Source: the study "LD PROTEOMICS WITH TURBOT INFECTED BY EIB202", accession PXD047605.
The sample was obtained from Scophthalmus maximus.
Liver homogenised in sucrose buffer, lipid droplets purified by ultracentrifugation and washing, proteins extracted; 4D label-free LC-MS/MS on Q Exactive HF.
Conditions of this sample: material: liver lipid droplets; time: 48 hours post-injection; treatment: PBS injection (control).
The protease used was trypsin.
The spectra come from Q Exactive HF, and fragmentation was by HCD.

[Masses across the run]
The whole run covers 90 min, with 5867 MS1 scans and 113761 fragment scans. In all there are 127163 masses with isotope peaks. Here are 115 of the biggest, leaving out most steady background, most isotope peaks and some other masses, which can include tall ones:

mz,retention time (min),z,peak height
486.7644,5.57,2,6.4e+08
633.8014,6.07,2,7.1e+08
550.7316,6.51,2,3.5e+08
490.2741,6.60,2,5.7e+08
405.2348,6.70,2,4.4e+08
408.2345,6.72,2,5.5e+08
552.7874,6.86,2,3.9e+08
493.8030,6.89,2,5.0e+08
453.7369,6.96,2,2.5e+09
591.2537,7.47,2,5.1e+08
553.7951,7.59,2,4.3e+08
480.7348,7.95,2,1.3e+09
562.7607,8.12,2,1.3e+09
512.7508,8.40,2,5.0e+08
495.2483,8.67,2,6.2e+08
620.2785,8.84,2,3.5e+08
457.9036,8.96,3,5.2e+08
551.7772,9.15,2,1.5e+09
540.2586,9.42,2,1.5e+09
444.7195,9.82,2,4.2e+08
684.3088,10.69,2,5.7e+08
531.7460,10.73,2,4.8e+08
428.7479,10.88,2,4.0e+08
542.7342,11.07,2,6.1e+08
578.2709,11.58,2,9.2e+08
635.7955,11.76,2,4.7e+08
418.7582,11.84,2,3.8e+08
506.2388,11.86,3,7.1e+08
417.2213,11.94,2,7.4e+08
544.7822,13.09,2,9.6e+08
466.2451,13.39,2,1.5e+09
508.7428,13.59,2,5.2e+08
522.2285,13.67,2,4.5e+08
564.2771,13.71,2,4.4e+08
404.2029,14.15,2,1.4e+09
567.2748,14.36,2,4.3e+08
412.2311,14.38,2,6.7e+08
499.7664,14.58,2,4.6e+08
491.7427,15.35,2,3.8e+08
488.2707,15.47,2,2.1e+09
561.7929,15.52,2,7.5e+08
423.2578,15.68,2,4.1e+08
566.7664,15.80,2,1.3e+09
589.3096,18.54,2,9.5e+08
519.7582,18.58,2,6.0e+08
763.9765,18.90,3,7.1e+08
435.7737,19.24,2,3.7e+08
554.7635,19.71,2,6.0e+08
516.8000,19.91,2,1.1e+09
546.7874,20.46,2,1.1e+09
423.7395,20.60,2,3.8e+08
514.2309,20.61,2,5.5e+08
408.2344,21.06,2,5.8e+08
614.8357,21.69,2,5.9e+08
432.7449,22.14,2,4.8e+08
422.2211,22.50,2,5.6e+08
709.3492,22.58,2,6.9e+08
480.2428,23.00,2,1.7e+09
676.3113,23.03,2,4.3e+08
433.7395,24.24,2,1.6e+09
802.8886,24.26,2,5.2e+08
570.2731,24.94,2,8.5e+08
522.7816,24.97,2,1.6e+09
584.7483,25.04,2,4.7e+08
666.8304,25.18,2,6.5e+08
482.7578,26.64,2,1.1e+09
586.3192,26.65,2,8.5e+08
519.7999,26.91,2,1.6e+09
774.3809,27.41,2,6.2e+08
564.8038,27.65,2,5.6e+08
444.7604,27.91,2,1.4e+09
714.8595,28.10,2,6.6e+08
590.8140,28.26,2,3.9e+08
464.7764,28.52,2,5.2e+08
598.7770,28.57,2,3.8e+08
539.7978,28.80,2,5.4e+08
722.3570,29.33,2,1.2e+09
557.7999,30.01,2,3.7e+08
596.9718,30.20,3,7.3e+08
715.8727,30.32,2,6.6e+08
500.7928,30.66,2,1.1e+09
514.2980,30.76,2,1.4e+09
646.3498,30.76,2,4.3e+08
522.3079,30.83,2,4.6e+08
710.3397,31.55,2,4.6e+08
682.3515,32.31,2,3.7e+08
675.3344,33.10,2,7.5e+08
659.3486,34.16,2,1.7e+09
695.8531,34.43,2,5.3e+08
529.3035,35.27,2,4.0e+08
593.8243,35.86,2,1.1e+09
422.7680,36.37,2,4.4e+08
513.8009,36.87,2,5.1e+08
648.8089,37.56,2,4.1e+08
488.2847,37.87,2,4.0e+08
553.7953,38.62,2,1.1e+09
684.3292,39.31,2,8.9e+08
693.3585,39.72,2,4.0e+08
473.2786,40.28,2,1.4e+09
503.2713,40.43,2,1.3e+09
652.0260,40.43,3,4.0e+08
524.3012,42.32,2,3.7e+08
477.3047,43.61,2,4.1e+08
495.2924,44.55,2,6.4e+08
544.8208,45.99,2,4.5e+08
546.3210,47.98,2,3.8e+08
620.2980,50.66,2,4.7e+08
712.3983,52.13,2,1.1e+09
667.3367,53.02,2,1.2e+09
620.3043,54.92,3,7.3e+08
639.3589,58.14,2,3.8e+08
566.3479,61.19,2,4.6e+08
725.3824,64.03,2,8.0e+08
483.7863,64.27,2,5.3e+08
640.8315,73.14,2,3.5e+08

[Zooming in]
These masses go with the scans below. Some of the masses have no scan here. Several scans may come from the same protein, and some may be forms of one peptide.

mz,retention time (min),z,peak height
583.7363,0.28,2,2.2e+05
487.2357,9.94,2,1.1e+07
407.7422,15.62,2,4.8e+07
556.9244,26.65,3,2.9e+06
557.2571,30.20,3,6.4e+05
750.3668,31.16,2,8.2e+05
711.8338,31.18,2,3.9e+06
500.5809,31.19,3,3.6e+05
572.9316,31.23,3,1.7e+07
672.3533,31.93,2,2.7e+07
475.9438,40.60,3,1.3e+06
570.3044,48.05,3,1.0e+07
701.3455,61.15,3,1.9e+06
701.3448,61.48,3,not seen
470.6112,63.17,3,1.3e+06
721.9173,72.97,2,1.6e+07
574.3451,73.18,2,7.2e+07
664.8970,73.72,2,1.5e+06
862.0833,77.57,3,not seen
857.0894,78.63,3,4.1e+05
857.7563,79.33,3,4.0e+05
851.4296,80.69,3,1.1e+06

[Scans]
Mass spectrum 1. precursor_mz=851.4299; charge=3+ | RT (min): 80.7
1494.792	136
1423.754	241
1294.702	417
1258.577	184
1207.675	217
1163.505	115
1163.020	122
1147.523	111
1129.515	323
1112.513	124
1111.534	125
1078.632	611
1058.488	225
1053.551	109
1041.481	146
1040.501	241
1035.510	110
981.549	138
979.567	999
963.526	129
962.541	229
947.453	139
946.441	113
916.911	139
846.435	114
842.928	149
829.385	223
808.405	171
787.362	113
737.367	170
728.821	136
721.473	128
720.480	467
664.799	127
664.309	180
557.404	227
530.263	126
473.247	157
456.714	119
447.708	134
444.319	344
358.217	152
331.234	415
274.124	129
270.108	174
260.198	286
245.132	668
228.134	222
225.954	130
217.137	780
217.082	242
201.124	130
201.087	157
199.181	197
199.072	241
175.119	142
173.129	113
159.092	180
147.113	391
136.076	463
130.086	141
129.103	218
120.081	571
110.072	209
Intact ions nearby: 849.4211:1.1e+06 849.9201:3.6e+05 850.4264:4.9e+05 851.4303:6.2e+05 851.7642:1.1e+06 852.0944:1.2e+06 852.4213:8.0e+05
Peptide call: MILDGPDSTQAESEVQMYLLALK
Certainty: 0.99
Close rivals: none
From: Microsomal triglyceride transfer protein (A0A089GR61)
Fragment annotation: 147.113 -> y1, 260.198 -> y2, 331.234 -> y3, 444.319 -> y4, 557.404 -> y5, 720.480 -> y6, 979.567 -> y8, 1078.632 -> y9, 1207.675 -> y10, 1294.702 -> y11, 1423.754 -> y12, 1494.792 -> y13, 1040.501 -> y19++, 245.132 -> b2, 358.217 -> b3, 473.247 -> b4, 530.263 -> b5, 829.385 -> b8, 1058.488 -> b10, 1129.515 -> b11, 1258.577 -> b12, 129.103 -> y1-H2O, 130.086 -> y1-NH3, 962.541 -> y8-NH3, 1112.513 -> b11-NH3, 217.137 -> a2, 199.072 -> internal ES-H2O, 201.087 -> internal AE, 217.082 -> internal ES, 228.134 -> internal VQ, 270.108 -> internal DGP, 136.076 -> Y immonium

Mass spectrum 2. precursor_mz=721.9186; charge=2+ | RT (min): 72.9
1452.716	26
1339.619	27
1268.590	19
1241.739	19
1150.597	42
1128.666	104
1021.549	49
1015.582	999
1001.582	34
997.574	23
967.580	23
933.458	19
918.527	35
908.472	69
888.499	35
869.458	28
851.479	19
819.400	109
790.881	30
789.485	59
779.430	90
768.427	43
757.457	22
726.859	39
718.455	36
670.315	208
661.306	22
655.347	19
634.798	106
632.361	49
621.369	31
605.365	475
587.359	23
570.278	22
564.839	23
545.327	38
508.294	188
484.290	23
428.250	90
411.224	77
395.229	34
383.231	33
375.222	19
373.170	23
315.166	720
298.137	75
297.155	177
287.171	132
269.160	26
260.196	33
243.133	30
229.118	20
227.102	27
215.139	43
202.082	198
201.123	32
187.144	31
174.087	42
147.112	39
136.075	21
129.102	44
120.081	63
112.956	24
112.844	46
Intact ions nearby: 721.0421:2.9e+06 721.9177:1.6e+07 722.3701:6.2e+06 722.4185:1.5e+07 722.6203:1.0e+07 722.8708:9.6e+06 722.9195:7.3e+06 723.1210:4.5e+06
Peptide call: NSLLPEAIPIFTK
Certainty: 0.99
Close rivals: none
From: Microsomal triglyceride transfer protein (A0A089GR61)
Fragment annotation: 147.112 -> y1, 395.229 -> y3, 605.365 -> y5, 718.455 -> y6, 789.485 -> y7, 918.527 -> y8, 1015.582 -> y9, 508.294 -> y9++, 1128.666 -> y10, 564.839 -> y10++, 1241.739 -> y11, 202.082 -> b2, 315.166 -> b3, 428.250 -> b4, 129.102 -> y1-H2O, 587.359 -> y5-H2O, 997.574 -> y9-H2O, 297.155 -> b3-H2O, 298.137 -> b3-NH3, 411.224 -> b4-NH3, 174.087 -> a2, 287.171 -> a3, 201.123 -> internal SL, 227.102 -> internal PE, 120.081 -> F immonium
Likely also present: TISHYHETLGEALQGVELEFSGLDIK/4 at m/z 722.37, with 215.139 -> b2, 260.196 -> y2, 375.222 -> y3, 545.327 -> y5, 632.361 -> y6, 779.430 -> y7, 908.472 -> y8, 1021.549 -> y9, 1150.597 -> y10, 1268.590 -> b11, 1339.619 -> b12, 1452.716 -> b13

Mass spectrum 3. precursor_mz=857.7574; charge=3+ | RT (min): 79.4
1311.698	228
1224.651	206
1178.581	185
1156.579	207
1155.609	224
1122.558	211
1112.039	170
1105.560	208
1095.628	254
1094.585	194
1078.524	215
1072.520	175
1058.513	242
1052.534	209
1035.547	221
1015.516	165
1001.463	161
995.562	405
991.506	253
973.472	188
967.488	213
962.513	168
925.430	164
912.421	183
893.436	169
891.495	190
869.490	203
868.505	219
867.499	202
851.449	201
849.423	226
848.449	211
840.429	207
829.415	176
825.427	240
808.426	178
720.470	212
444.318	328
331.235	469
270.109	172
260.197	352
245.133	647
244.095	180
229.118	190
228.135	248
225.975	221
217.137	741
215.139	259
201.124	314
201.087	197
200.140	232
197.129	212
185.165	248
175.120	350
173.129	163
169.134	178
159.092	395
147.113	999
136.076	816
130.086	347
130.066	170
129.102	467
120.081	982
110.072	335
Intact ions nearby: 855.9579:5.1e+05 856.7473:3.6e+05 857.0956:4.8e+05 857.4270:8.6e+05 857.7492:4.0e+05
Peptide call: MILDGPDSTQAESEVQ[+0.9840]M[+15.9949]YLLALK via the M+2 peak
Certainty: 0.45
Close rivals: MILDGPDSTQAESEVQM[+15.9949]YLLALK via the M+3 peak (prob. 0.35); MILDGPDSTQ[+0.9840]AESEVQM[+15.9949]YLLALK via the M+2 peak (prob. 0.10)
Either deamidation, or the instrument picked a heavier isotope.
From: Microsomal triglyceride transfer protein (A0A089GR61)
Fragment annotation for the leading candidate: 147.113 -> y1, 260.197 -> y2, 331.235 -> y3, 444.318 -> y4, 720.470 -> y6, 867.499 -> y7, 1095.628 -> y9, 1224.651 -> y10, 1311.698 -> y11, 245.133 -> b2, 129.102 -> y1-H2O, 130.086 -> y1-NH3, 912.421 -> b9-H2O, 217.137 -> a2, 270.109 -> internal DGP, 136.076 -> Y immonium, 868.505 -> y7 isotope

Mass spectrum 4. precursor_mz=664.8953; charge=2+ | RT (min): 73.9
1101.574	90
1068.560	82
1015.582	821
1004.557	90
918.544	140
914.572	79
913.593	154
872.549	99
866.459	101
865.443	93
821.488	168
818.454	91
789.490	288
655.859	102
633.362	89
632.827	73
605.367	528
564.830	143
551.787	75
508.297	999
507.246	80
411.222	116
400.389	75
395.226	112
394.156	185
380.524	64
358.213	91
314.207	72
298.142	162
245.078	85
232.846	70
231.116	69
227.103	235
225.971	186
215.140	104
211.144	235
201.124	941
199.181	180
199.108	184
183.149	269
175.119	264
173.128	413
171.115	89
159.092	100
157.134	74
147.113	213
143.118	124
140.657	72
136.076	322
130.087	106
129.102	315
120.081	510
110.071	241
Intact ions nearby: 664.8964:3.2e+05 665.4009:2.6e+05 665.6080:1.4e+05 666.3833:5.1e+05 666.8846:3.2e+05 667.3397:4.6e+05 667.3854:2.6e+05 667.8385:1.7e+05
Relative to scan 2, this peptide measures about 114.05 Da lighter. The peaks in common include that scan's y1, y3, y5, y7, y8, y9, y9++ and y10++. Moved by the same mass: that scan's b3 to 201.124 (b2 here), b4 to 314.207 (b3 here).
Peptide call: SLLPEAIPIFTK
Certainty: 0.99
Close rivals: none
From: Microsomal triglyceride transfer protein (A0A089GR61)
Fragment annotation: 147.113 -> y1, 395.226 -> y3, 605.367 -> y5, 789.490 -> y7, 918.544 -> y8, 1015.582 -> y9, 508.297 -> y9++, 564.830 -> y10++, 201.124 -> b2, 314.207 -> b3, 821.488 -> b8, 129.102 -> y1-H2O, 130.087 -> y1-NH3, 173.128 -> a2, 183.149 -> internal LP-CO, 199.108 -> internal PE-CO, 211.144 -> internal LP, 227.103 -> internal PE, 298.142 -> internal PEA, 358.213 -> internal PIF, 411.222 -> internal LPEA, 120.081 -> F immonium

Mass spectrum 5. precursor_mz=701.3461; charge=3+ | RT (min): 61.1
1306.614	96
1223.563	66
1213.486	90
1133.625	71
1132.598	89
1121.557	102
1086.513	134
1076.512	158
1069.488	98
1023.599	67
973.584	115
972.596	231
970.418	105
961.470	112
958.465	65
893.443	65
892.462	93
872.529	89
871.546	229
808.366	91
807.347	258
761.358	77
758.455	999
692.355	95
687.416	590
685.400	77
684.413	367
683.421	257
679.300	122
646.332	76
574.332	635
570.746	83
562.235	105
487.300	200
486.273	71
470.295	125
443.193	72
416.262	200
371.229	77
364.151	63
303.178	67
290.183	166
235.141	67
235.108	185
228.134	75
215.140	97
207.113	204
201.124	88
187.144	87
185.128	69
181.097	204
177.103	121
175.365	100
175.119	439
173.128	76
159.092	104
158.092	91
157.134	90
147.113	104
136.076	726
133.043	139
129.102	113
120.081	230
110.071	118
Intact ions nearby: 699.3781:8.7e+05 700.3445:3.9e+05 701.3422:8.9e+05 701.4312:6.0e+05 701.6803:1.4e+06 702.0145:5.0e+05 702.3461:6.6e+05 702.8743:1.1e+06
Peptide call: YAESEVGAYC[+57.0215]TIALSALQR
Certainty: 0.99
Close rivals: none
From: Microsomal triglyceride transfer protein (A0A089GR61)
Fragment annotation: 175.119 -> y1, 303.178 -> y2, 416.262 -> y3, 487.300 -> y4, 574.332 -> y5, 687.416 -> y6, 758.455 -> y7, 871.546 -> y8, 235.108 -> b2, 364.151 -> b3, 679.300 -> b6, 807.347 -> b8, 970.418 -> b9, 158.092 -> y1-NH3, 961.470 -> y18-NH3++, 1213.486 -> b11-H2O, 207.113 -> a2, 157.134 -> internal IA-CO, 173.128 -> internal LS-CO, 185.128 -> internal IA, 187.144 -> internal TI-CO, 201.124 -> internal LS, 215.140 -> internal TI, 228.134 -> internal VGA, 133.043 -> C(cam) immonium, 136.076 -> Y immonium

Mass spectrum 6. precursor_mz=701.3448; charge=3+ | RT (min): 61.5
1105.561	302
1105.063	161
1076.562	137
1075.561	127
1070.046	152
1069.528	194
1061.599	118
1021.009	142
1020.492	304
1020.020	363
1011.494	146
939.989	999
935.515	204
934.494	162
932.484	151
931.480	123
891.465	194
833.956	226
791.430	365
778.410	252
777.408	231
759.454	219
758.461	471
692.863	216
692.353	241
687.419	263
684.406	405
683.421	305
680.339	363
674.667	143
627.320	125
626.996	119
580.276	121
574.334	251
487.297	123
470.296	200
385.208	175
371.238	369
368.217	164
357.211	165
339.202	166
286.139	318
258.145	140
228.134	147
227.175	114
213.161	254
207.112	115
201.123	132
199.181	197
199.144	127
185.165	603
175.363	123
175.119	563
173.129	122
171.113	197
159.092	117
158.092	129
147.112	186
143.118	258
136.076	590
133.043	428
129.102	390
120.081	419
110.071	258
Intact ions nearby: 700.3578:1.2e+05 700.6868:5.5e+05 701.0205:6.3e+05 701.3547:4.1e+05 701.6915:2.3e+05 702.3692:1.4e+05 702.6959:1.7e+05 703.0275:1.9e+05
Same precursor as scan 5 and at about the same time. Shared peaks include that scan's y1, y4, y5, y6 and y7.
Peptide call: YAESEVGAYC[+57.0215]TIALSALQR
Certainty: 0.90
Close rivals: none
From: Microsomal triglyceride transfer protein (A0A089GR61)
Fragment annotation: 175.119 -> y1, 487.297 -> y4, 574.334 -> y5, 687.419 -> y6, 758.461 -> y7, 158.092 -> y1-NH3, 207.112 -> a2, 133.043 -> C(cam) immonium, 136.076 -> Y immonium

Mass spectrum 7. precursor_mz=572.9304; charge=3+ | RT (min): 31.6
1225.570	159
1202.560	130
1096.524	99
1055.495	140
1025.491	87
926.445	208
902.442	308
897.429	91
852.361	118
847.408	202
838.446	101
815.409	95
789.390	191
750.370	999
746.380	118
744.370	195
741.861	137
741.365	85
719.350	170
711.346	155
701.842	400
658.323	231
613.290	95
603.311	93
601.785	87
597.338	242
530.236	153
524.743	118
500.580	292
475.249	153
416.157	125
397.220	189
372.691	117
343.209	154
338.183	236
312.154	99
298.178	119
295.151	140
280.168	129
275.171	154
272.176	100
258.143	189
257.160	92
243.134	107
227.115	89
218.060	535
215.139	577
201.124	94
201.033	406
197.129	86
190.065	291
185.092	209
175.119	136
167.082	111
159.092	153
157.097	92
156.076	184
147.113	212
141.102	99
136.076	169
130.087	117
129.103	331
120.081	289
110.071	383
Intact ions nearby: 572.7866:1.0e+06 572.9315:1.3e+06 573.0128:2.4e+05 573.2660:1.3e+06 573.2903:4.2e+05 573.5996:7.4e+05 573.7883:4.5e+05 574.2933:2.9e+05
Peptide call: GC[+57.0215]PSLFEHWQAEQK
Certainty: 0.99
Close rivals: none
From: Microsomal triglyceride transfer protein (A0A089GR61)
Fragment annotation: 147.113 -> y1, 275.171 -> y2, 475.249 -> y4, 603.311 -> y5, 789.390 -> y6, 926.445 -> y7, 1055.495 -> y8, 1202.560 -> y9, 601.785 -> y9++, 658.323 -> y10++, 701.842 -> y11++, 750.370 -> y12++, 500.580 -> y12+++, 218.060 -> b2, 129.103 -> y1-H2O, 130.087 -> y1-NH3, 257.160 -> y2-H2O, 258.143 -> y2-NH3, 741.365 -> y12-H2O++, 741.861 -> y12-NH3++, 190.065 -> a2, 157.097 -> internal PS-CO, 167.082 -> internal PS-H2O, 185.092 -> internal PS, 201.124 -> internal SL, 280.168 -> internal PSL-H2O, 298.178 -> internal PSL, 711.346 -> internal PSLFEH, 110.071 -> H immonium, 120.081 -> F immonium, 159.092 -> W immonium

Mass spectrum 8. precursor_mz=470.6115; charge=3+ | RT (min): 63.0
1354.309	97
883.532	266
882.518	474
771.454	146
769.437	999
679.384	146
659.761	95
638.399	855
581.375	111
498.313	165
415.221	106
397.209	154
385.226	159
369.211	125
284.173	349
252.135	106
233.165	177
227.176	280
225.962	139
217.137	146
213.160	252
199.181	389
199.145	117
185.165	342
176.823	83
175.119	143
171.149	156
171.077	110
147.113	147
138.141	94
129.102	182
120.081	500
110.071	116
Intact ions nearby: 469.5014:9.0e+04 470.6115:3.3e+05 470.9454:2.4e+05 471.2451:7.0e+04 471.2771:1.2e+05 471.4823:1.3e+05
Peptide call: ESVVIIMGALIHK
Certainty: 0.99
Close rivals: none
From: Microsomal triglyceride transfer protein (A0A089GR61)
Fragment annotation: 147.113 -> y1, 284.173 -> y2, 581.375 -> y5, 638.399 -> y6, 769.437 -> y7, 385.226 -> y7++, 882.518 -> y8, 498.313 -> y9++, 415.221 -> b4, 129.102 -> y1-H2O, 397.209 -> b4-H2O, 171.149 -> internal VV-CO, 185.165 -> internal VI-CO, 199.145 -> internal VV, 199.181 -> internal II-CO, 213.160 -> internal VI, 227.176 -> internal II, 110.071 -> H immonium

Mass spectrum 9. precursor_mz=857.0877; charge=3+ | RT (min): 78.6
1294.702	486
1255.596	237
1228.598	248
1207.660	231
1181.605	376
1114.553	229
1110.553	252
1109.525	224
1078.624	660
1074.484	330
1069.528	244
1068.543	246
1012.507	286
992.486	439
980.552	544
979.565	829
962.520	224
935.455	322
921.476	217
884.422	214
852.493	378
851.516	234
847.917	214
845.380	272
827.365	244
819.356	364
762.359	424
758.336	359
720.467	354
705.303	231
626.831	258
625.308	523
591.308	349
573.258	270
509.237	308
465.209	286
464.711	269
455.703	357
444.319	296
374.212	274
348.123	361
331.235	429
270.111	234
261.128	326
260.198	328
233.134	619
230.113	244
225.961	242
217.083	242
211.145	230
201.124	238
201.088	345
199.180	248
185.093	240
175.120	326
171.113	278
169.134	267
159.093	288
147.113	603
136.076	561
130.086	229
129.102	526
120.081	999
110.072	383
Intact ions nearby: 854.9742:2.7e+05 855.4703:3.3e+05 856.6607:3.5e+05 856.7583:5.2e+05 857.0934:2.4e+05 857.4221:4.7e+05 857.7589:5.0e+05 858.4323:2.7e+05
Peptide call: M[+15.9949]ILDGPDSTQAESEVQMYLLALK via the M+1 peak
Certainty: 0.85
Close rivals: M[+15.9949]ILDGPDSTQ[+0.9840]AESEVQMYLLALK (prob. 0.15)
Either deamidation, or the instrument picked a heavier isotope.
From: Microsomal triglyceride transfer protein (A0A089GR61)
Fragment annotation for the leading candidate: 147.113 -> y1, 260.198 -> y2, 331.235 -> y3, 444.319 -> y4, 720.467 -> y6, 851.516 -> y7, 979.565 -> y8, 1078.624 -> y9, 1294.702 -> y11, 261.128 -> b2, 374.212 -> b3, 758.336 -> b7, 845.380 -> b8, 1074.484 -> b10, 129.102 -> y1-H2O, 130.086 -> y1-NH3, 625.308 -> b6-H2O, 827.365 -> b8-H2O, 233.134 -> a2, 270.111 -> internal DGP, 136.076 -> Y immonium

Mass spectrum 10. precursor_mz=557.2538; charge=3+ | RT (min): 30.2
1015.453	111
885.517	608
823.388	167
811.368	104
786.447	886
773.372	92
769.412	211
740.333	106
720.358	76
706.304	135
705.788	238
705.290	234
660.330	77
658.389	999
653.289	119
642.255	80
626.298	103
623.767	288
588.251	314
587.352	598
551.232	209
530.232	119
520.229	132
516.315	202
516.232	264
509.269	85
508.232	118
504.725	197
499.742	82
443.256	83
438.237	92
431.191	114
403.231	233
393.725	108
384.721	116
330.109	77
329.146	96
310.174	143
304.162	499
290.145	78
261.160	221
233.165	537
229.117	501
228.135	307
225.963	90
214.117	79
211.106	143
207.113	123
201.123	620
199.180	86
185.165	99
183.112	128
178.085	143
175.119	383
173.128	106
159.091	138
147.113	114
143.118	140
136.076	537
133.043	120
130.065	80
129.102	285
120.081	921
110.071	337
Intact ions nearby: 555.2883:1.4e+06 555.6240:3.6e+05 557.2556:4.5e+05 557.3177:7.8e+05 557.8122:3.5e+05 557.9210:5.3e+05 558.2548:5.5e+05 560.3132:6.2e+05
Peptide call: FLYAC[+57.0215]GFASHPN[+0.9840]ER
Certainty: 0.99
Close rivals: none
From: Microsomal triglyceride transfer protein (A0A089GR61)
Fragment annotation: 175.119 -> y1, 304.162 -> y2, 740.333 -> y6, 811.368 -> y7, 1015.453 -> y9, 508.232 -> y9++, 588.251 -> y10++, 623.767 -> y11++, 705.290 -> y12++, 261.160 -> b2, 233.165 -> a2, 110.071 -> H immonium, 120.081 -> F immonium, 133.043 -> C(cam) immonium, 136.076 -> Y immonium, 705.788 -> y12++ isotope

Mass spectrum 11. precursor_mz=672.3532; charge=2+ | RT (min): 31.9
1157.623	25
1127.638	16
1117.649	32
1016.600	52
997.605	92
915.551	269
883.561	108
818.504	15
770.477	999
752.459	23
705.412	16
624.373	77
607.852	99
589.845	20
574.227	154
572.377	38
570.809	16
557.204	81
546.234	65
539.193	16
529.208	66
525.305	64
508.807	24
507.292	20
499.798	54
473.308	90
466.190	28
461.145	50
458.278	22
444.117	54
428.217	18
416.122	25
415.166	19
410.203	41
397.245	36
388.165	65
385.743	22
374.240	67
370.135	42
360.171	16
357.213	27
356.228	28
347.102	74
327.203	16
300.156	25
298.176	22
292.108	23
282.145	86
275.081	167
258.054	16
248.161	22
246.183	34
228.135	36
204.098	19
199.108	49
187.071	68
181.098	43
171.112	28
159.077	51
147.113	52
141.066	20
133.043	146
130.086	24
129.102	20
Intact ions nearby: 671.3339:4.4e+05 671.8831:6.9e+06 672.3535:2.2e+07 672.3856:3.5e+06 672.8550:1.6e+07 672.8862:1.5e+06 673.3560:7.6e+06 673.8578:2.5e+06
Peptide call: GEC[+57.0215]NLPTVVQVK
Certainty: 0.99
Close rivals: none
From: Microsomal triglyceride transfer protein (A0A089GR61)
Fragment annotation: 147.113 -> y1, 246.183 -> y2, 374.240 -> y3, 473.308 -> y4, 572.377 -> y5, 770.477 -> y7, 385.743 -> y7++, 883.561 -> y8, 997.605 -> y9, 187.071 -> b2, 347.102 -> b3, 461.145 -> b4, 574.227 -> b5, 129.102 -> y1-H2O, 130.086 -> y1-NH3, 356.228 -> y3-H2O, 357.213 -> y3-NH3, 570.809 -> y10-NH3++, 444.117 -> b4-NH3, 557.204 -> b5-NH3, 159.077 -> a2, 546.234 -> a5, 171.112 -> internal PT-CO, 181.098 -> internal PT-H2O, 199.108 -> internal PT, 228.135 -> internal NL, 275.081 -> internal C[+57.0215]N, 298.176 -> internal PTV, 327.203 -> internal VVQ, 388.165 -> internal C[+57.0215]NL, 397.245 -> internal PTVV, 525.305 -> internal PTVVQ, 624.373 -> internal PTVVQV, 133.043 -> C(cam) immonium

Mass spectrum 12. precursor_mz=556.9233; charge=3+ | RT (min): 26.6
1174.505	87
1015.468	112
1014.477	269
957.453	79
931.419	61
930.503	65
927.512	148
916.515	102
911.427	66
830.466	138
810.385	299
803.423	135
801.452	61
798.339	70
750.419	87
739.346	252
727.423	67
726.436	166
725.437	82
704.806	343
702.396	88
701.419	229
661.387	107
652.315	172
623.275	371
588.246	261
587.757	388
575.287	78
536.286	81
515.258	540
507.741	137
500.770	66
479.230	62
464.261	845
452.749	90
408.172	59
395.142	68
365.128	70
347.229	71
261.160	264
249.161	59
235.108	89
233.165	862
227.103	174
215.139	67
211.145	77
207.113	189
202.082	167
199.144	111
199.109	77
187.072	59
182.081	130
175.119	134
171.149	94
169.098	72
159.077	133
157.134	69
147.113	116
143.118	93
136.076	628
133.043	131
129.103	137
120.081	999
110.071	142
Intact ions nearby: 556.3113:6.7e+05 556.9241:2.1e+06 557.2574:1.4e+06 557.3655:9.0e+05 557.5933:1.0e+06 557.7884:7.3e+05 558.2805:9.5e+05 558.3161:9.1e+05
Against scan 10, this peptide measures about 0.99 Da lighter. Shared peaks include that scan's b2 and y1. Shifted by that mass, divided by the ion's charge: that scan's y6 to 739.346, y7 to 810.385, y9 to 1014.477, y9++ to 507.741, y10++ to 587.757.
Peptide call: FLYAC[+57.0215]GFASHPNER
Certainty: 0.99
Close rivals: none
From: Microsomal triglyceride transfer protein (A0A089GR61)
Fragment annotation: 175.119 -> y1, 515.258 -> y4, 652.315 -> y5, 739.346 -> y6, 810.385 -> y7, 957.453 -> y8, 479.230 -> y8++, 1014.477 -> y9, 507.741 -> y9++, 1174.505 -> y10, 587.757 -> y10++, 623.275 -> y11++, 704.806 -> y12++, 261.160 -> b2, 233.165 -> a2, 159.077 -> internal AS, 207.113 -> internal YA-CO, 235.108 -> internal YA, 365.128 -> internal C[+57.0215]GF, 110.071 -> H immonium, 120.081 -> F immonium, 133.043 -> C(cam) immonium, 136.076 -> Y immonium

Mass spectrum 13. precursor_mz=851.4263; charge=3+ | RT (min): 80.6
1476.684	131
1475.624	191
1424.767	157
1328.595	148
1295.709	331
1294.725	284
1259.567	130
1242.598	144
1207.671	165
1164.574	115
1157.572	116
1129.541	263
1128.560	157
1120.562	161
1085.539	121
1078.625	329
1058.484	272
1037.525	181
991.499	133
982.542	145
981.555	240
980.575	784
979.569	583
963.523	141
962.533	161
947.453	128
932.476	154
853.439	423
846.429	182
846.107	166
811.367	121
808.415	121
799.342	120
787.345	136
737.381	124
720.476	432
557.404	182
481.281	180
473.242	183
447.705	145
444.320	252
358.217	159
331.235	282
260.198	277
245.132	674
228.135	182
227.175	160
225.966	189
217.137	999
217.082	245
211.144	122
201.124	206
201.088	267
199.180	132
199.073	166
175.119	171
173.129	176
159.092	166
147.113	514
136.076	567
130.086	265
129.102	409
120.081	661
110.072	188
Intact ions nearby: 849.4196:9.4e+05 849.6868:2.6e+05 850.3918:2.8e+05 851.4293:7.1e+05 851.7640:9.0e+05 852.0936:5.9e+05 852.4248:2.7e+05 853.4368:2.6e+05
The same precursor as scan 1 and at about the same time. Shared peaks include that scan's y3, y4, y5, y6, y8, y9, y10 and y11.
Peptide call: MILDGPDSTQAESEVQMYLLALK
Certainty: 0.99
Close rivals: none
From: Microsomal triglyceride transfer protein (A0A089GR61)
Fragment annotation: 147.113 -> y1, 260.198 -> y2, 331.235 -> y3, 444.320 -> y4, 557.404 -> y5, 720.476 -> y6, 979.569 -> y8, 1078.625 -> y9, 1207.671 -> y10, 1294.725 -> y11, 245.132 -> b2, 358.217 -> b3, 473.242 -> b4, 1058.484 -> b10, 129.102 -> y1-H2O, 130.086 -> y1-NH3, 962.533 -> y8-NH3, 853.439 -> y15-H2O++, 811.367 -> b8-H2O, 217.137 -> a2, 199.073 -> internal ES-H2O, 199.180 -> internal IL-CO, 201.088 -> internal AE, 217.082 -> internal ES, 227.175 -> internal IL, 228.135 -> internal VQ, 136.076 -> Y immonium

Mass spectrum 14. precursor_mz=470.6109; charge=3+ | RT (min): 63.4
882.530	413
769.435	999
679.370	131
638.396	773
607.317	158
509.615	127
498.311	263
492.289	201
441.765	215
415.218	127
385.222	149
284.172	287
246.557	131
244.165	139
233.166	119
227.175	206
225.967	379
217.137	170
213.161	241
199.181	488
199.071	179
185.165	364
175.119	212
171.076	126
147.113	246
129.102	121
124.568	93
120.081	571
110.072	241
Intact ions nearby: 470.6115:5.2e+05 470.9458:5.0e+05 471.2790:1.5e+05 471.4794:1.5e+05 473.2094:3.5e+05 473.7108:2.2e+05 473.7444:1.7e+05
The same precursor as scan 8 and at about the same time. Recurring here: that scan's b4, y1, y2, y6, y7, y7++, y8 and y9++.
Peptide call: ESVVIIMGALIHK
Certainty: 0.99
Close rivals: none
From: Microsomal triglyceride transfer protein (A0A089GR61)
Fragment annotation: 147.113 -> y1, 284.172 -> y2, 638.396 -> y6, 769.435 -> y7, 385.222 -> y7++, 882.530 -> y8, 441.765 -> y8++, 498.311 -> y9++, 415.218 -> b4, 129.102 -> y1-H2O, 199.071 -> b2-H2O, 185.165 -> internal VI-CO, 199.181 -> internal II-CO, 213.161 -> internal VI, 227.175 -> internal II, 110.072 -> H immonium

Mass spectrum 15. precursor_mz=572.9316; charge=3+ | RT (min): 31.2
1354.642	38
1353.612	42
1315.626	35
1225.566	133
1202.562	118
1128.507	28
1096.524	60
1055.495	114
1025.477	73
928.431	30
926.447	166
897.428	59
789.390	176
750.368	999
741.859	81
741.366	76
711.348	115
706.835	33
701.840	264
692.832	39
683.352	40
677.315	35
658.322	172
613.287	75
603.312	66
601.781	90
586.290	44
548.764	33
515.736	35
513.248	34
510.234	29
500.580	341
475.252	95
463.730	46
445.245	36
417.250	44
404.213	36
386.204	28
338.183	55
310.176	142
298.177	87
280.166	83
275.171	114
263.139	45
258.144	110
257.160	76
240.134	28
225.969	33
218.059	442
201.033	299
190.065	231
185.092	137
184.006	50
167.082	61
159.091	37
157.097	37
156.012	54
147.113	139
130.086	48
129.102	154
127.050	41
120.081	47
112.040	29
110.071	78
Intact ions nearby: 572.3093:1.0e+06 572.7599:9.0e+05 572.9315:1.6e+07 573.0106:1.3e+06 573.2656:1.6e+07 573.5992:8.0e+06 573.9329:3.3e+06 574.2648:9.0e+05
The same precursor as scan 7 and at about the same time. Recurring here: that scan's y7, y8, y9, y9++, y10++, y11++, y12++ and y12+++.
Peptide call: GC[+57.0215]PSLFEHWQAEQK
Certainty: 0.99
Close rivals: none
From: Microsomal triglyceride transfer protein (A0A089GR61)
Fragment annotation: 147.113 -> y1, 275.171 -> y2, 404.213 -> y3, 475.252 -> y4, 603.312 -> y5, 789.390 -> y6, 926.447 -> y7, 463.730 -> y7++, 1055.495 -> y8, 1202.562 -> y9, 601.781 -> y9++, 658.322 -> y10++, 701.840 -> y11++, 750.368 -> y12++, 500.580 -> y12+++, 218.059 -> b2, 129.102 -> y1-H2O, 130.086 -> y1-NH3, 257.160 -> y2-H2O, 258.144 -> y2-NH3, 386.204 -> y3-H2O, 586.290 -> y5-NH3, 692.832 -> y11-H2O++, 741.366 -> y12-H2O++, 741.859 -> y12-NH3++, 190.065 -> a2, 157.097 -> internal PS-CO, 167.082 -> internal PS-H2O, 185.092 -> internal PS, 280.166 -> internal PSL-H2O, 298.177 -> internal PSL, 445.245 -> internal PSLF, 711.348 -> internal PSLFEH, 110.071 -> H immonium, 120.081 -> F immonium, 159.091 -> W immonium

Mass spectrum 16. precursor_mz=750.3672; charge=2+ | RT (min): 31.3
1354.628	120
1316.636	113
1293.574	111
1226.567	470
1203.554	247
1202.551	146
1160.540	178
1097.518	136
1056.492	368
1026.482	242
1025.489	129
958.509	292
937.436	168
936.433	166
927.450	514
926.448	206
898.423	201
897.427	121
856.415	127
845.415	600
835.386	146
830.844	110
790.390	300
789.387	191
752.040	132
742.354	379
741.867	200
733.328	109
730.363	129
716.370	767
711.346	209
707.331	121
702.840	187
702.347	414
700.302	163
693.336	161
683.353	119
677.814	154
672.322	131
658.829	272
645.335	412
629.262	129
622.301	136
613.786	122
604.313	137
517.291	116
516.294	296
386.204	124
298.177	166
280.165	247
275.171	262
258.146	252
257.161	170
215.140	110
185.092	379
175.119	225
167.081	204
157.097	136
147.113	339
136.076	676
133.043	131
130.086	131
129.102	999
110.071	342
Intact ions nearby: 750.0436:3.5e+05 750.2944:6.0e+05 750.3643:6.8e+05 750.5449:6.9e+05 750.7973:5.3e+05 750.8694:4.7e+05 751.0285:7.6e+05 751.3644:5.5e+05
Compared with scan 7, this peptide measures about 217.05 Da lighter. The peaks in common include that scan's y1, y2, y6, y7 and y9.
Peptide call: PSLFEHWQAEQK
Certainty: 0.99
Close rivals: none
From: Microsomal triglyceride transfer protein (A0A089GR61)
Fragment annotation: 147.113 -> y1, 275.171 -> y2, 789.387 -> y6, 926.448 -> y7, 1202.551 -> y9, 185.092 -> b2, 298.177 -> b3, 711.346 -> b6, 897.427 -> b7, 1025.489 -> b8, 129.102 -> y1-H2O, 130.086 -> y1-NH3, 257.161 -> y2-H2O, 258.146 -> y2-NH3, 386.204 -> y3-H2O, 167.081 -> b2-H2O, 280.165 -> b3-H2O, 693.336 -> b6-H2O, 157.097 -> a2, 683.353 -> a6, 110.071 -> H immonium

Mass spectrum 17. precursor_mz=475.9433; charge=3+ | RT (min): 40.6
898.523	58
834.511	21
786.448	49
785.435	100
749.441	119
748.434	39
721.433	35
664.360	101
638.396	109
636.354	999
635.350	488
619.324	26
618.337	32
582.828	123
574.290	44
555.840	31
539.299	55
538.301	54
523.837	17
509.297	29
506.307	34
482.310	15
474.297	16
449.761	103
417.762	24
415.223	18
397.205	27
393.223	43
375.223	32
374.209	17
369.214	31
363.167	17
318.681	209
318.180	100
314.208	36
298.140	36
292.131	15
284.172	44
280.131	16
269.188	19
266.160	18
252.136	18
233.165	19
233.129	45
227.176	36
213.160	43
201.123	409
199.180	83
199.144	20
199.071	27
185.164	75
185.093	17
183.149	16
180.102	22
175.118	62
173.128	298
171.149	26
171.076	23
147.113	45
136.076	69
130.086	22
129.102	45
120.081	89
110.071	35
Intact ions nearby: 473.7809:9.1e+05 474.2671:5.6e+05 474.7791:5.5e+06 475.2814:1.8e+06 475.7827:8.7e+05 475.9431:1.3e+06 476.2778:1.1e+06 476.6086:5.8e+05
Relative to scan 8, the neutral mass is about 16.00 Da heavier. Shared peaks include that scan's b4, y1, y2 and y6. Moved by the same mass, divided by the ion's charge: scan 8's y7 to 785.435, y7++ to 393.223, y8 to 898.523, y9++ to 506.307.
Peptide call: ESVVIIM[+15.9949]GALIHK
Certainty: 0.90
Close rivals: none
From: Microsomal triglyceride transfer protein (A0A089GR61)
Fragment annotation: 147.113 -> y1, 284.172 -> y2, 638.396 -> y6, 785.435 -> y7, 393.223 -> y7++, 898.523 -> y8, 449.761 -> y8++, 506.307 -> y9++, 555.840 -> y10++, 415.223 -> b4, 129.102 -> y1-H2O, 130.086 -> y1-NH3, 266.160 -> y2-H2O, 721.433 -> y7-CH4SO, 417.762 -> y8-CH4SO++, 523.837 -> y10-CH4SO++, 199.071 -> b2-H2O, 298.140 -> b3-H2O, 397.205 -> b4-H2O, 110.071 -> H immonium

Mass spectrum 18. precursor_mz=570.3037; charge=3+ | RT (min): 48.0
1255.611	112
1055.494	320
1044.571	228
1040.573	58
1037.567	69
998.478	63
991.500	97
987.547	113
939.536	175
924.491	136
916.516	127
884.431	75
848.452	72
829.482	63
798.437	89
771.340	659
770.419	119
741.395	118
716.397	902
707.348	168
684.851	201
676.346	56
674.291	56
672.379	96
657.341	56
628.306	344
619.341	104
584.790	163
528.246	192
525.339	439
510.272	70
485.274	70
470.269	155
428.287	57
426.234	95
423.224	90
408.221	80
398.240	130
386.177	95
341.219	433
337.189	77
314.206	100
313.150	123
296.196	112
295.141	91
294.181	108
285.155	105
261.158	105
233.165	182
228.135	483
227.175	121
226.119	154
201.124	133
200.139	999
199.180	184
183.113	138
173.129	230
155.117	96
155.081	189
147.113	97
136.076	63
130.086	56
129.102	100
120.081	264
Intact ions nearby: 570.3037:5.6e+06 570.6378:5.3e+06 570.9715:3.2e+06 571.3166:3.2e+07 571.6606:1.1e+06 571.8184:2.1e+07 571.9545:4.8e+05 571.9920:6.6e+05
Peptide call: NLLLSIGNLPHEM[+15.9949]NK
Certainty: 0.90
Close rivals: none
From: Microsomal triglyceride transfer protein (A0A089GR61)
Fragment annotation: 147.113 -> y1, 261.158 -> y2, 674.291 -> y5, 771.340 -> y6, 386.177 -> y6++, 884.431 -> y7, 998.478 -> y8, 1055.494 -> y9, 528.246 -> y9++, 584.790 -> y10++, 1255.611 -> y11, 628.306 -> y11++, 684.851 -> y12++, 741.395 -> y13++, 228.135 -> b2, 341.219 -> b3, 129.102 -> y1-H2O, 130.086 -> y1-NH3, 707.348 -> y6-CH4SO, 991.500 -> y9-CH4SO, 676.346 -> y12-NH3++, 200.139 -> a2, 173.129 -> internal LS-CO, 183.113 -> internal LS-H2O, 199.180 -> internal LL-CO, 201.124 -> internal LS, 227.175 -> internal LL, 285.155 -> internal IGN, 296.196 -> internal LLS-H2O, 314.206 -> internal LLS, 398.240 -> internal IGNL
Likely also present: LFASHLTPGLM[+15.9949]PPALK/3 at m/z 570.32, with 428.287 -> y4, 525.339 -> y5, 672.379 -> y6, 770.419 -> b7, 924.491 -> b9, 939.536 -> y9

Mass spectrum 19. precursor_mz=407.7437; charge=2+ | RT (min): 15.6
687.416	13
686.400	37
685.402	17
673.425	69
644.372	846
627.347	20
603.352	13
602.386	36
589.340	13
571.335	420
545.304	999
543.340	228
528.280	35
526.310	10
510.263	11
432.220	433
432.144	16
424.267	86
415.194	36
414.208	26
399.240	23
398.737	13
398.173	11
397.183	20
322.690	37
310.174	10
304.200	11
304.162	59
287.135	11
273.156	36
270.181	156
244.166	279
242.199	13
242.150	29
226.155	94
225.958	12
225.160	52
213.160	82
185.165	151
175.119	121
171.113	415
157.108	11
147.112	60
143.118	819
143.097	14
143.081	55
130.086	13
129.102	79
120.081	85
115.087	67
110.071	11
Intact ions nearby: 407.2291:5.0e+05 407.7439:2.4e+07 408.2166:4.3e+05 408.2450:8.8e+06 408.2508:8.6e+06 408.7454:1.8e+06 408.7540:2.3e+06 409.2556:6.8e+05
Peptide call: GLVLQER
Certainty: 0.99
Close rivals: none
From: Microsomal triglyceride transfer protein (A0A089GR61)
Fragment annotation: 175.119 -> y1, 304.162 -> y2, 432.220 -> y3, 545.304 -> y4, 273.156 -> y4++, 644.372 -> y5, 322.690 -> y5++, 171.113 -> b2, 270.181 -> b3, 157.108 -> y1-H2O, 287.135 -> y2-NH3, 414.208 -> y3-H2O, 415.194 -> y3-NH3, 528.280 -> y4-NH3, 627.347 -> y5-NH3, 143.118 -> a2, 398.737 -> precursor-H2O++, 185.165 -> internal LV-CO, 213.160 -> internal LV, 242.150 -> internal LQ

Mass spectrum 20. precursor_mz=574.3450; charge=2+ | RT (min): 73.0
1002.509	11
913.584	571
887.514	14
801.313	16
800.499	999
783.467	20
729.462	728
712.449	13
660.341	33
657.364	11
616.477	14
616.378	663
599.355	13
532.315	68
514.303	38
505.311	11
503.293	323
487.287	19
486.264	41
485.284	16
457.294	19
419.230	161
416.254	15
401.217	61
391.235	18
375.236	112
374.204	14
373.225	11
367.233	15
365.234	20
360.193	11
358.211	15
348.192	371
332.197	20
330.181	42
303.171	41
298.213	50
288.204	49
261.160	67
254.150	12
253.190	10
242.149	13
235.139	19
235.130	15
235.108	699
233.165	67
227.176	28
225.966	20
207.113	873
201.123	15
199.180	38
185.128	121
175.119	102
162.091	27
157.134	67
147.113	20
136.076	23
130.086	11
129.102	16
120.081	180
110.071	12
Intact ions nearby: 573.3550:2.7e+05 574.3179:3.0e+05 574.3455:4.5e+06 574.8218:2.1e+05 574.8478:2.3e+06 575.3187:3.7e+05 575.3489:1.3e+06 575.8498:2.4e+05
Peptide call: SFLALIQSIR
Certainty: 0.99
Close rivals: none
From: Microsomal triglyceride transfer protein (A0A089GR61)
Fragment annotation: 175.119 -> y1, 288.204 -> y2, 375.236 -> y3, 503.293 -> y4, 616.378 -> y5, 729.462 -> y6, 365.234 -> y6++, 800.499 -> y7, 913.584 -> y8, 457.294 -> y8++, 235.108 -> b2, 348.192 -> b3, 419.230 -> b4, 532.315 -> b5, 358.211 -> y3-NH3, 485.284 -> y4-H2O, 486.264 -> y4-NH3, 599.355 -> y5-NH3, 783.467 -> y7-NH3, 330.181 -> b3-H2O, 401.217 -> b4-H2O, 514.303 -> b5-H2O, 207.113 -> a2, 391.235 -> a4, 157.134 -> internal LA-CO, 185.128 -> internal LA, 199.180 -> internal LI-CO, 201.123 -> internal SI, 227.176 -> internal LI, 233.165 -> internal FL-CO, 242.149 -> internal IQ, 261.160 -> internal FL, 298.213 -> internal LAL, 332.197 -> internal FLA, 120.081 -> F immonium

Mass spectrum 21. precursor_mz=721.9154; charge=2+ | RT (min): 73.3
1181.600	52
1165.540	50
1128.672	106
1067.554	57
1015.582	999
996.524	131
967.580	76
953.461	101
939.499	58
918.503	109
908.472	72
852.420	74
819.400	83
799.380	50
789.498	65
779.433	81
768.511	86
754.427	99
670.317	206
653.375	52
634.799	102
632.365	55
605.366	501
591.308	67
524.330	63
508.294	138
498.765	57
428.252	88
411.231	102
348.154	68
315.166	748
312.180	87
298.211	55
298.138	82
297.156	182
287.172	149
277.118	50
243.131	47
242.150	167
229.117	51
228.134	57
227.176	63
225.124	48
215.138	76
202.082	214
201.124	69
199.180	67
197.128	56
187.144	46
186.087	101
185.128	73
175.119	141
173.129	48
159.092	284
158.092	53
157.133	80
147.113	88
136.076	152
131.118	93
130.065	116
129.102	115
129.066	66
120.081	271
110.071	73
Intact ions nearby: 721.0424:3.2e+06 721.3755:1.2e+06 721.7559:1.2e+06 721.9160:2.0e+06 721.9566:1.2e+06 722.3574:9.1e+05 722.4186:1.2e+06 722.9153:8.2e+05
The same precursor as scan 2 and at about the same time. The peaks in common include that scan's b2, b3, b4, y1, y5, y9, y9++ and y10.
Peptide call: NSLLPEAIPIFTK
Certainty: 0.99
Close rivals: none
From: Microsomal triglyceride transfer protein (A0A089GR61)
Fragment annotation: 147.113 -> y1, 605.366 -> y5, 1015.582 -> y9, 508.294 -> y9++, 1128.672 -> y10, 202.082 -> b2, 315.166 -> b3, 428.252 -> b4, 129.102 -> y1-H2O, 297.156 -> b3-H2O, 298.138 -> b3-NH3, 287.172 -> a3, 157.133 -> internal AI-CO, 173.129 -> internal SL-CO, 185.128 -> internal AI, 199.180 -> internal LL-CO, 201.124 -> internal SL, 227.176 -> internal LL, 120.081 -> F immonium

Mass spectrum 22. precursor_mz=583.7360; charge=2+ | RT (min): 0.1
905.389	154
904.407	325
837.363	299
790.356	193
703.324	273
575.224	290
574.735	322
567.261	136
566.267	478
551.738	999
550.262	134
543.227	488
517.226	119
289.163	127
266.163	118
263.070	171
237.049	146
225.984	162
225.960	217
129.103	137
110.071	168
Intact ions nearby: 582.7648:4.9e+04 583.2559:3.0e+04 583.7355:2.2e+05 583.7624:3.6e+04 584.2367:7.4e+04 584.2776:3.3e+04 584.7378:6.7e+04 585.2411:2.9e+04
Peptide call: DM[+15.9949]NSHNYNR
Certainty: 0.99
Close rivals: none
From: Microsomal triglyceride transfer protein (A0A089GR61)
Fragment annotation: 289.163 -> y2, 566.267 -> y4, 703.324 -> y5, 790.356 -> y6, 904.407 -> y7, 263.070 -> b2, 517.226 -> y8-H2O++, 551.738 -> precursor-CH4SO++, 574.735 -> precursor-H2O++, 575.224 -> precursor-NH3++, 110.071 -> H immonium

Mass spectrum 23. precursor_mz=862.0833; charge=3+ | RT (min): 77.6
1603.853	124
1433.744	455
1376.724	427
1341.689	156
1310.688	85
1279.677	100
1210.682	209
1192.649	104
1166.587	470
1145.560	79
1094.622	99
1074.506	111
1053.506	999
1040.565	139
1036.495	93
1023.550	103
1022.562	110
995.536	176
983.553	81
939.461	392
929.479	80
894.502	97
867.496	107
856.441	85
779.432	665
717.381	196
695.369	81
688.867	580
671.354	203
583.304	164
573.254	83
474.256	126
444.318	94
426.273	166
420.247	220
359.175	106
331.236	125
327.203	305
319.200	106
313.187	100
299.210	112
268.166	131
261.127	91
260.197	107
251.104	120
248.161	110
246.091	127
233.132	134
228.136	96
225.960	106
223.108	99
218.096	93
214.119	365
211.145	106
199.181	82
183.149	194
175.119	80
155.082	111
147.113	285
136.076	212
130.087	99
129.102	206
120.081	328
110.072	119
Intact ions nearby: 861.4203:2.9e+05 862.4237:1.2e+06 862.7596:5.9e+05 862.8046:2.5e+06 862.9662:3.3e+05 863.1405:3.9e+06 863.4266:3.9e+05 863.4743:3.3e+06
Against scan 1, the neutral mass is about 31.96 Da heavier. Shared peaks include that scan's y1, y2, y3 and y4.
Peptide call: M[+15.9949]ILDGPDSTQAESEVQM[+15.9949]YLLALK
Certainty: 0.90
Close rivals: none
From: Microsomal triglyceride transfer protein (A0A089GR61)
Fragment annotation: 147.113 -> y1, 260.197 -> y2, 331.236 -> y3, 444.318 -> y4, 867.496 -> y7, 1094.622 -> y9, 1310.688 -> y11, 261.127 -> b2, 129.102 -> y1-H2O, 130.087 -> y1-NH3, 233.132 -> a2, 136.076 -> Y immonium
Likely also present: GGVIVNTASLAGLGPLLNC[+57.0215]PVYTATK/3 at m/z 862.81, with 214.119 -> b3, 248.161 -> y2, 319.200 -> y3, 327.203 -> b4, 420.247 -> y4, 426.273 -> b5, 779.432 -> y7, 939.461 -> y8, 983.553 -> b11, 1053.506 -> y9, 1166.587 -> y10, 1210.682 -> b14, 1279.677 -> y11, 1376.724 -> y12, 1433.744 -> y13, 1603.853 -> y15

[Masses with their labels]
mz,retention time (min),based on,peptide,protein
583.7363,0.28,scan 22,DM[+15.9949]NSHNYNR,Microsomal triglyceride transfer protein (A0A089GR61)
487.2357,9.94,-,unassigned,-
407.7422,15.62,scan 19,GLVLQER,Microsomal triglyceride transfer protein (A0A089GR61)
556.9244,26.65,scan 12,FLYAC[+57.0215]GFASHPNER,Microsomal triglyceride transfer protein (A0A089GR61)
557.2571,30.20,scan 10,FLYAC[+57.0215]GFASHPN[+0.9840]ER,Microsomal triglyceride transfer protein (A0A089GR61)
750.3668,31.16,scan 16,PSLFEHWQAEQK,Microsomal triglyceride transfer protein (A0A089GR61)
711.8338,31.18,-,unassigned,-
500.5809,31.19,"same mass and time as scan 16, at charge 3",PSLFEHWQAEQK,Microsomal triglyceride transfer protein (A0A089GR61)
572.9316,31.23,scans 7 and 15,GC[+57.0215]PSLFEHWQAEQK,Microsomal triglyceride transfer protein (A0A089GR61)
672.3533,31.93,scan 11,GEC[+57.0215]NLPTVVQVK,Microsomal triglyceride transfer protein (A0A089GR61)
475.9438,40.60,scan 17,ESVVIIM[+15.9949]GALIHK,Microsomal triglyceride transfer protein (A0A089GR61)
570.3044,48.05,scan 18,NLLLSIGNLPHEM[+15.9949]NK,Microsomal triglyceride transfer protein (A0A089GR61)
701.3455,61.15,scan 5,YAESEVGAYC[+57.0215]TIALSALQR,Microsomal triglyceride transfer protein (A0A089GR61)
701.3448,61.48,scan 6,YAESEVGAYC[+57.0215]TIALSALQR,Microsomal triglyceride transfer protein (A0A089GR61)
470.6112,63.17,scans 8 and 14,ESVVIIMGALIHK,Microsomal triglyceride transfer protein (A0A089GR61)
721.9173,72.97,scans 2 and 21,NSLLPEAIPIFTK,Microsomal triglyceride transfer protein (A0A089GR61)
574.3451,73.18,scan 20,SFLALIQSIR,Microsomal triglyceride transfer protein (A0A089GR61)
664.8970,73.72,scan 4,SLLPEAIPIFTK,Microsomal triglyceride transfer protein (A0A089GR61)
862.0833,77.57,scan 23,M[+15.9949]ILDGPDSTQAESEVQM[+15.9949]YLLALK,Microsomal triglyceride transfer protein (A0A089GR61)
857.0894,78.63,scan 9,M[+15.9949]ILDGPDSTQAESEVQMYLLALK via the M+1 peak,Microsomal triglyceride transfer protein (A0A089GR61)
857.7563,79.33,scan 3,MILDGPDSTQAESEVQ[+0.9840]M[+15.9949]YLLALK via the M+2 peak (uncertain),Microsomal triglyceride transfer protein (A0A089GR61)
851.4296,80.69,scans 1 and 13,MILDGPDSTQAESEVQMYLLALK,Microsomal triglyceride transfer protein (A0A089GR61)

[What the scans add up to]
- Scans 1, 2, 3, 4, 5, 6, 7, 8, 9, 10, 11, 12, 13, 14, 15, 16, 17, 18, 19, 20, 21, 22 and 23: 13 peptides of Microsomal triglyceride transfer protein (A0A089GR61). These scans cover residues 302-315, 330-339, 388-408, 428-440, 445-456, 458-512, 561-575 and 601-609 of its 888 residues.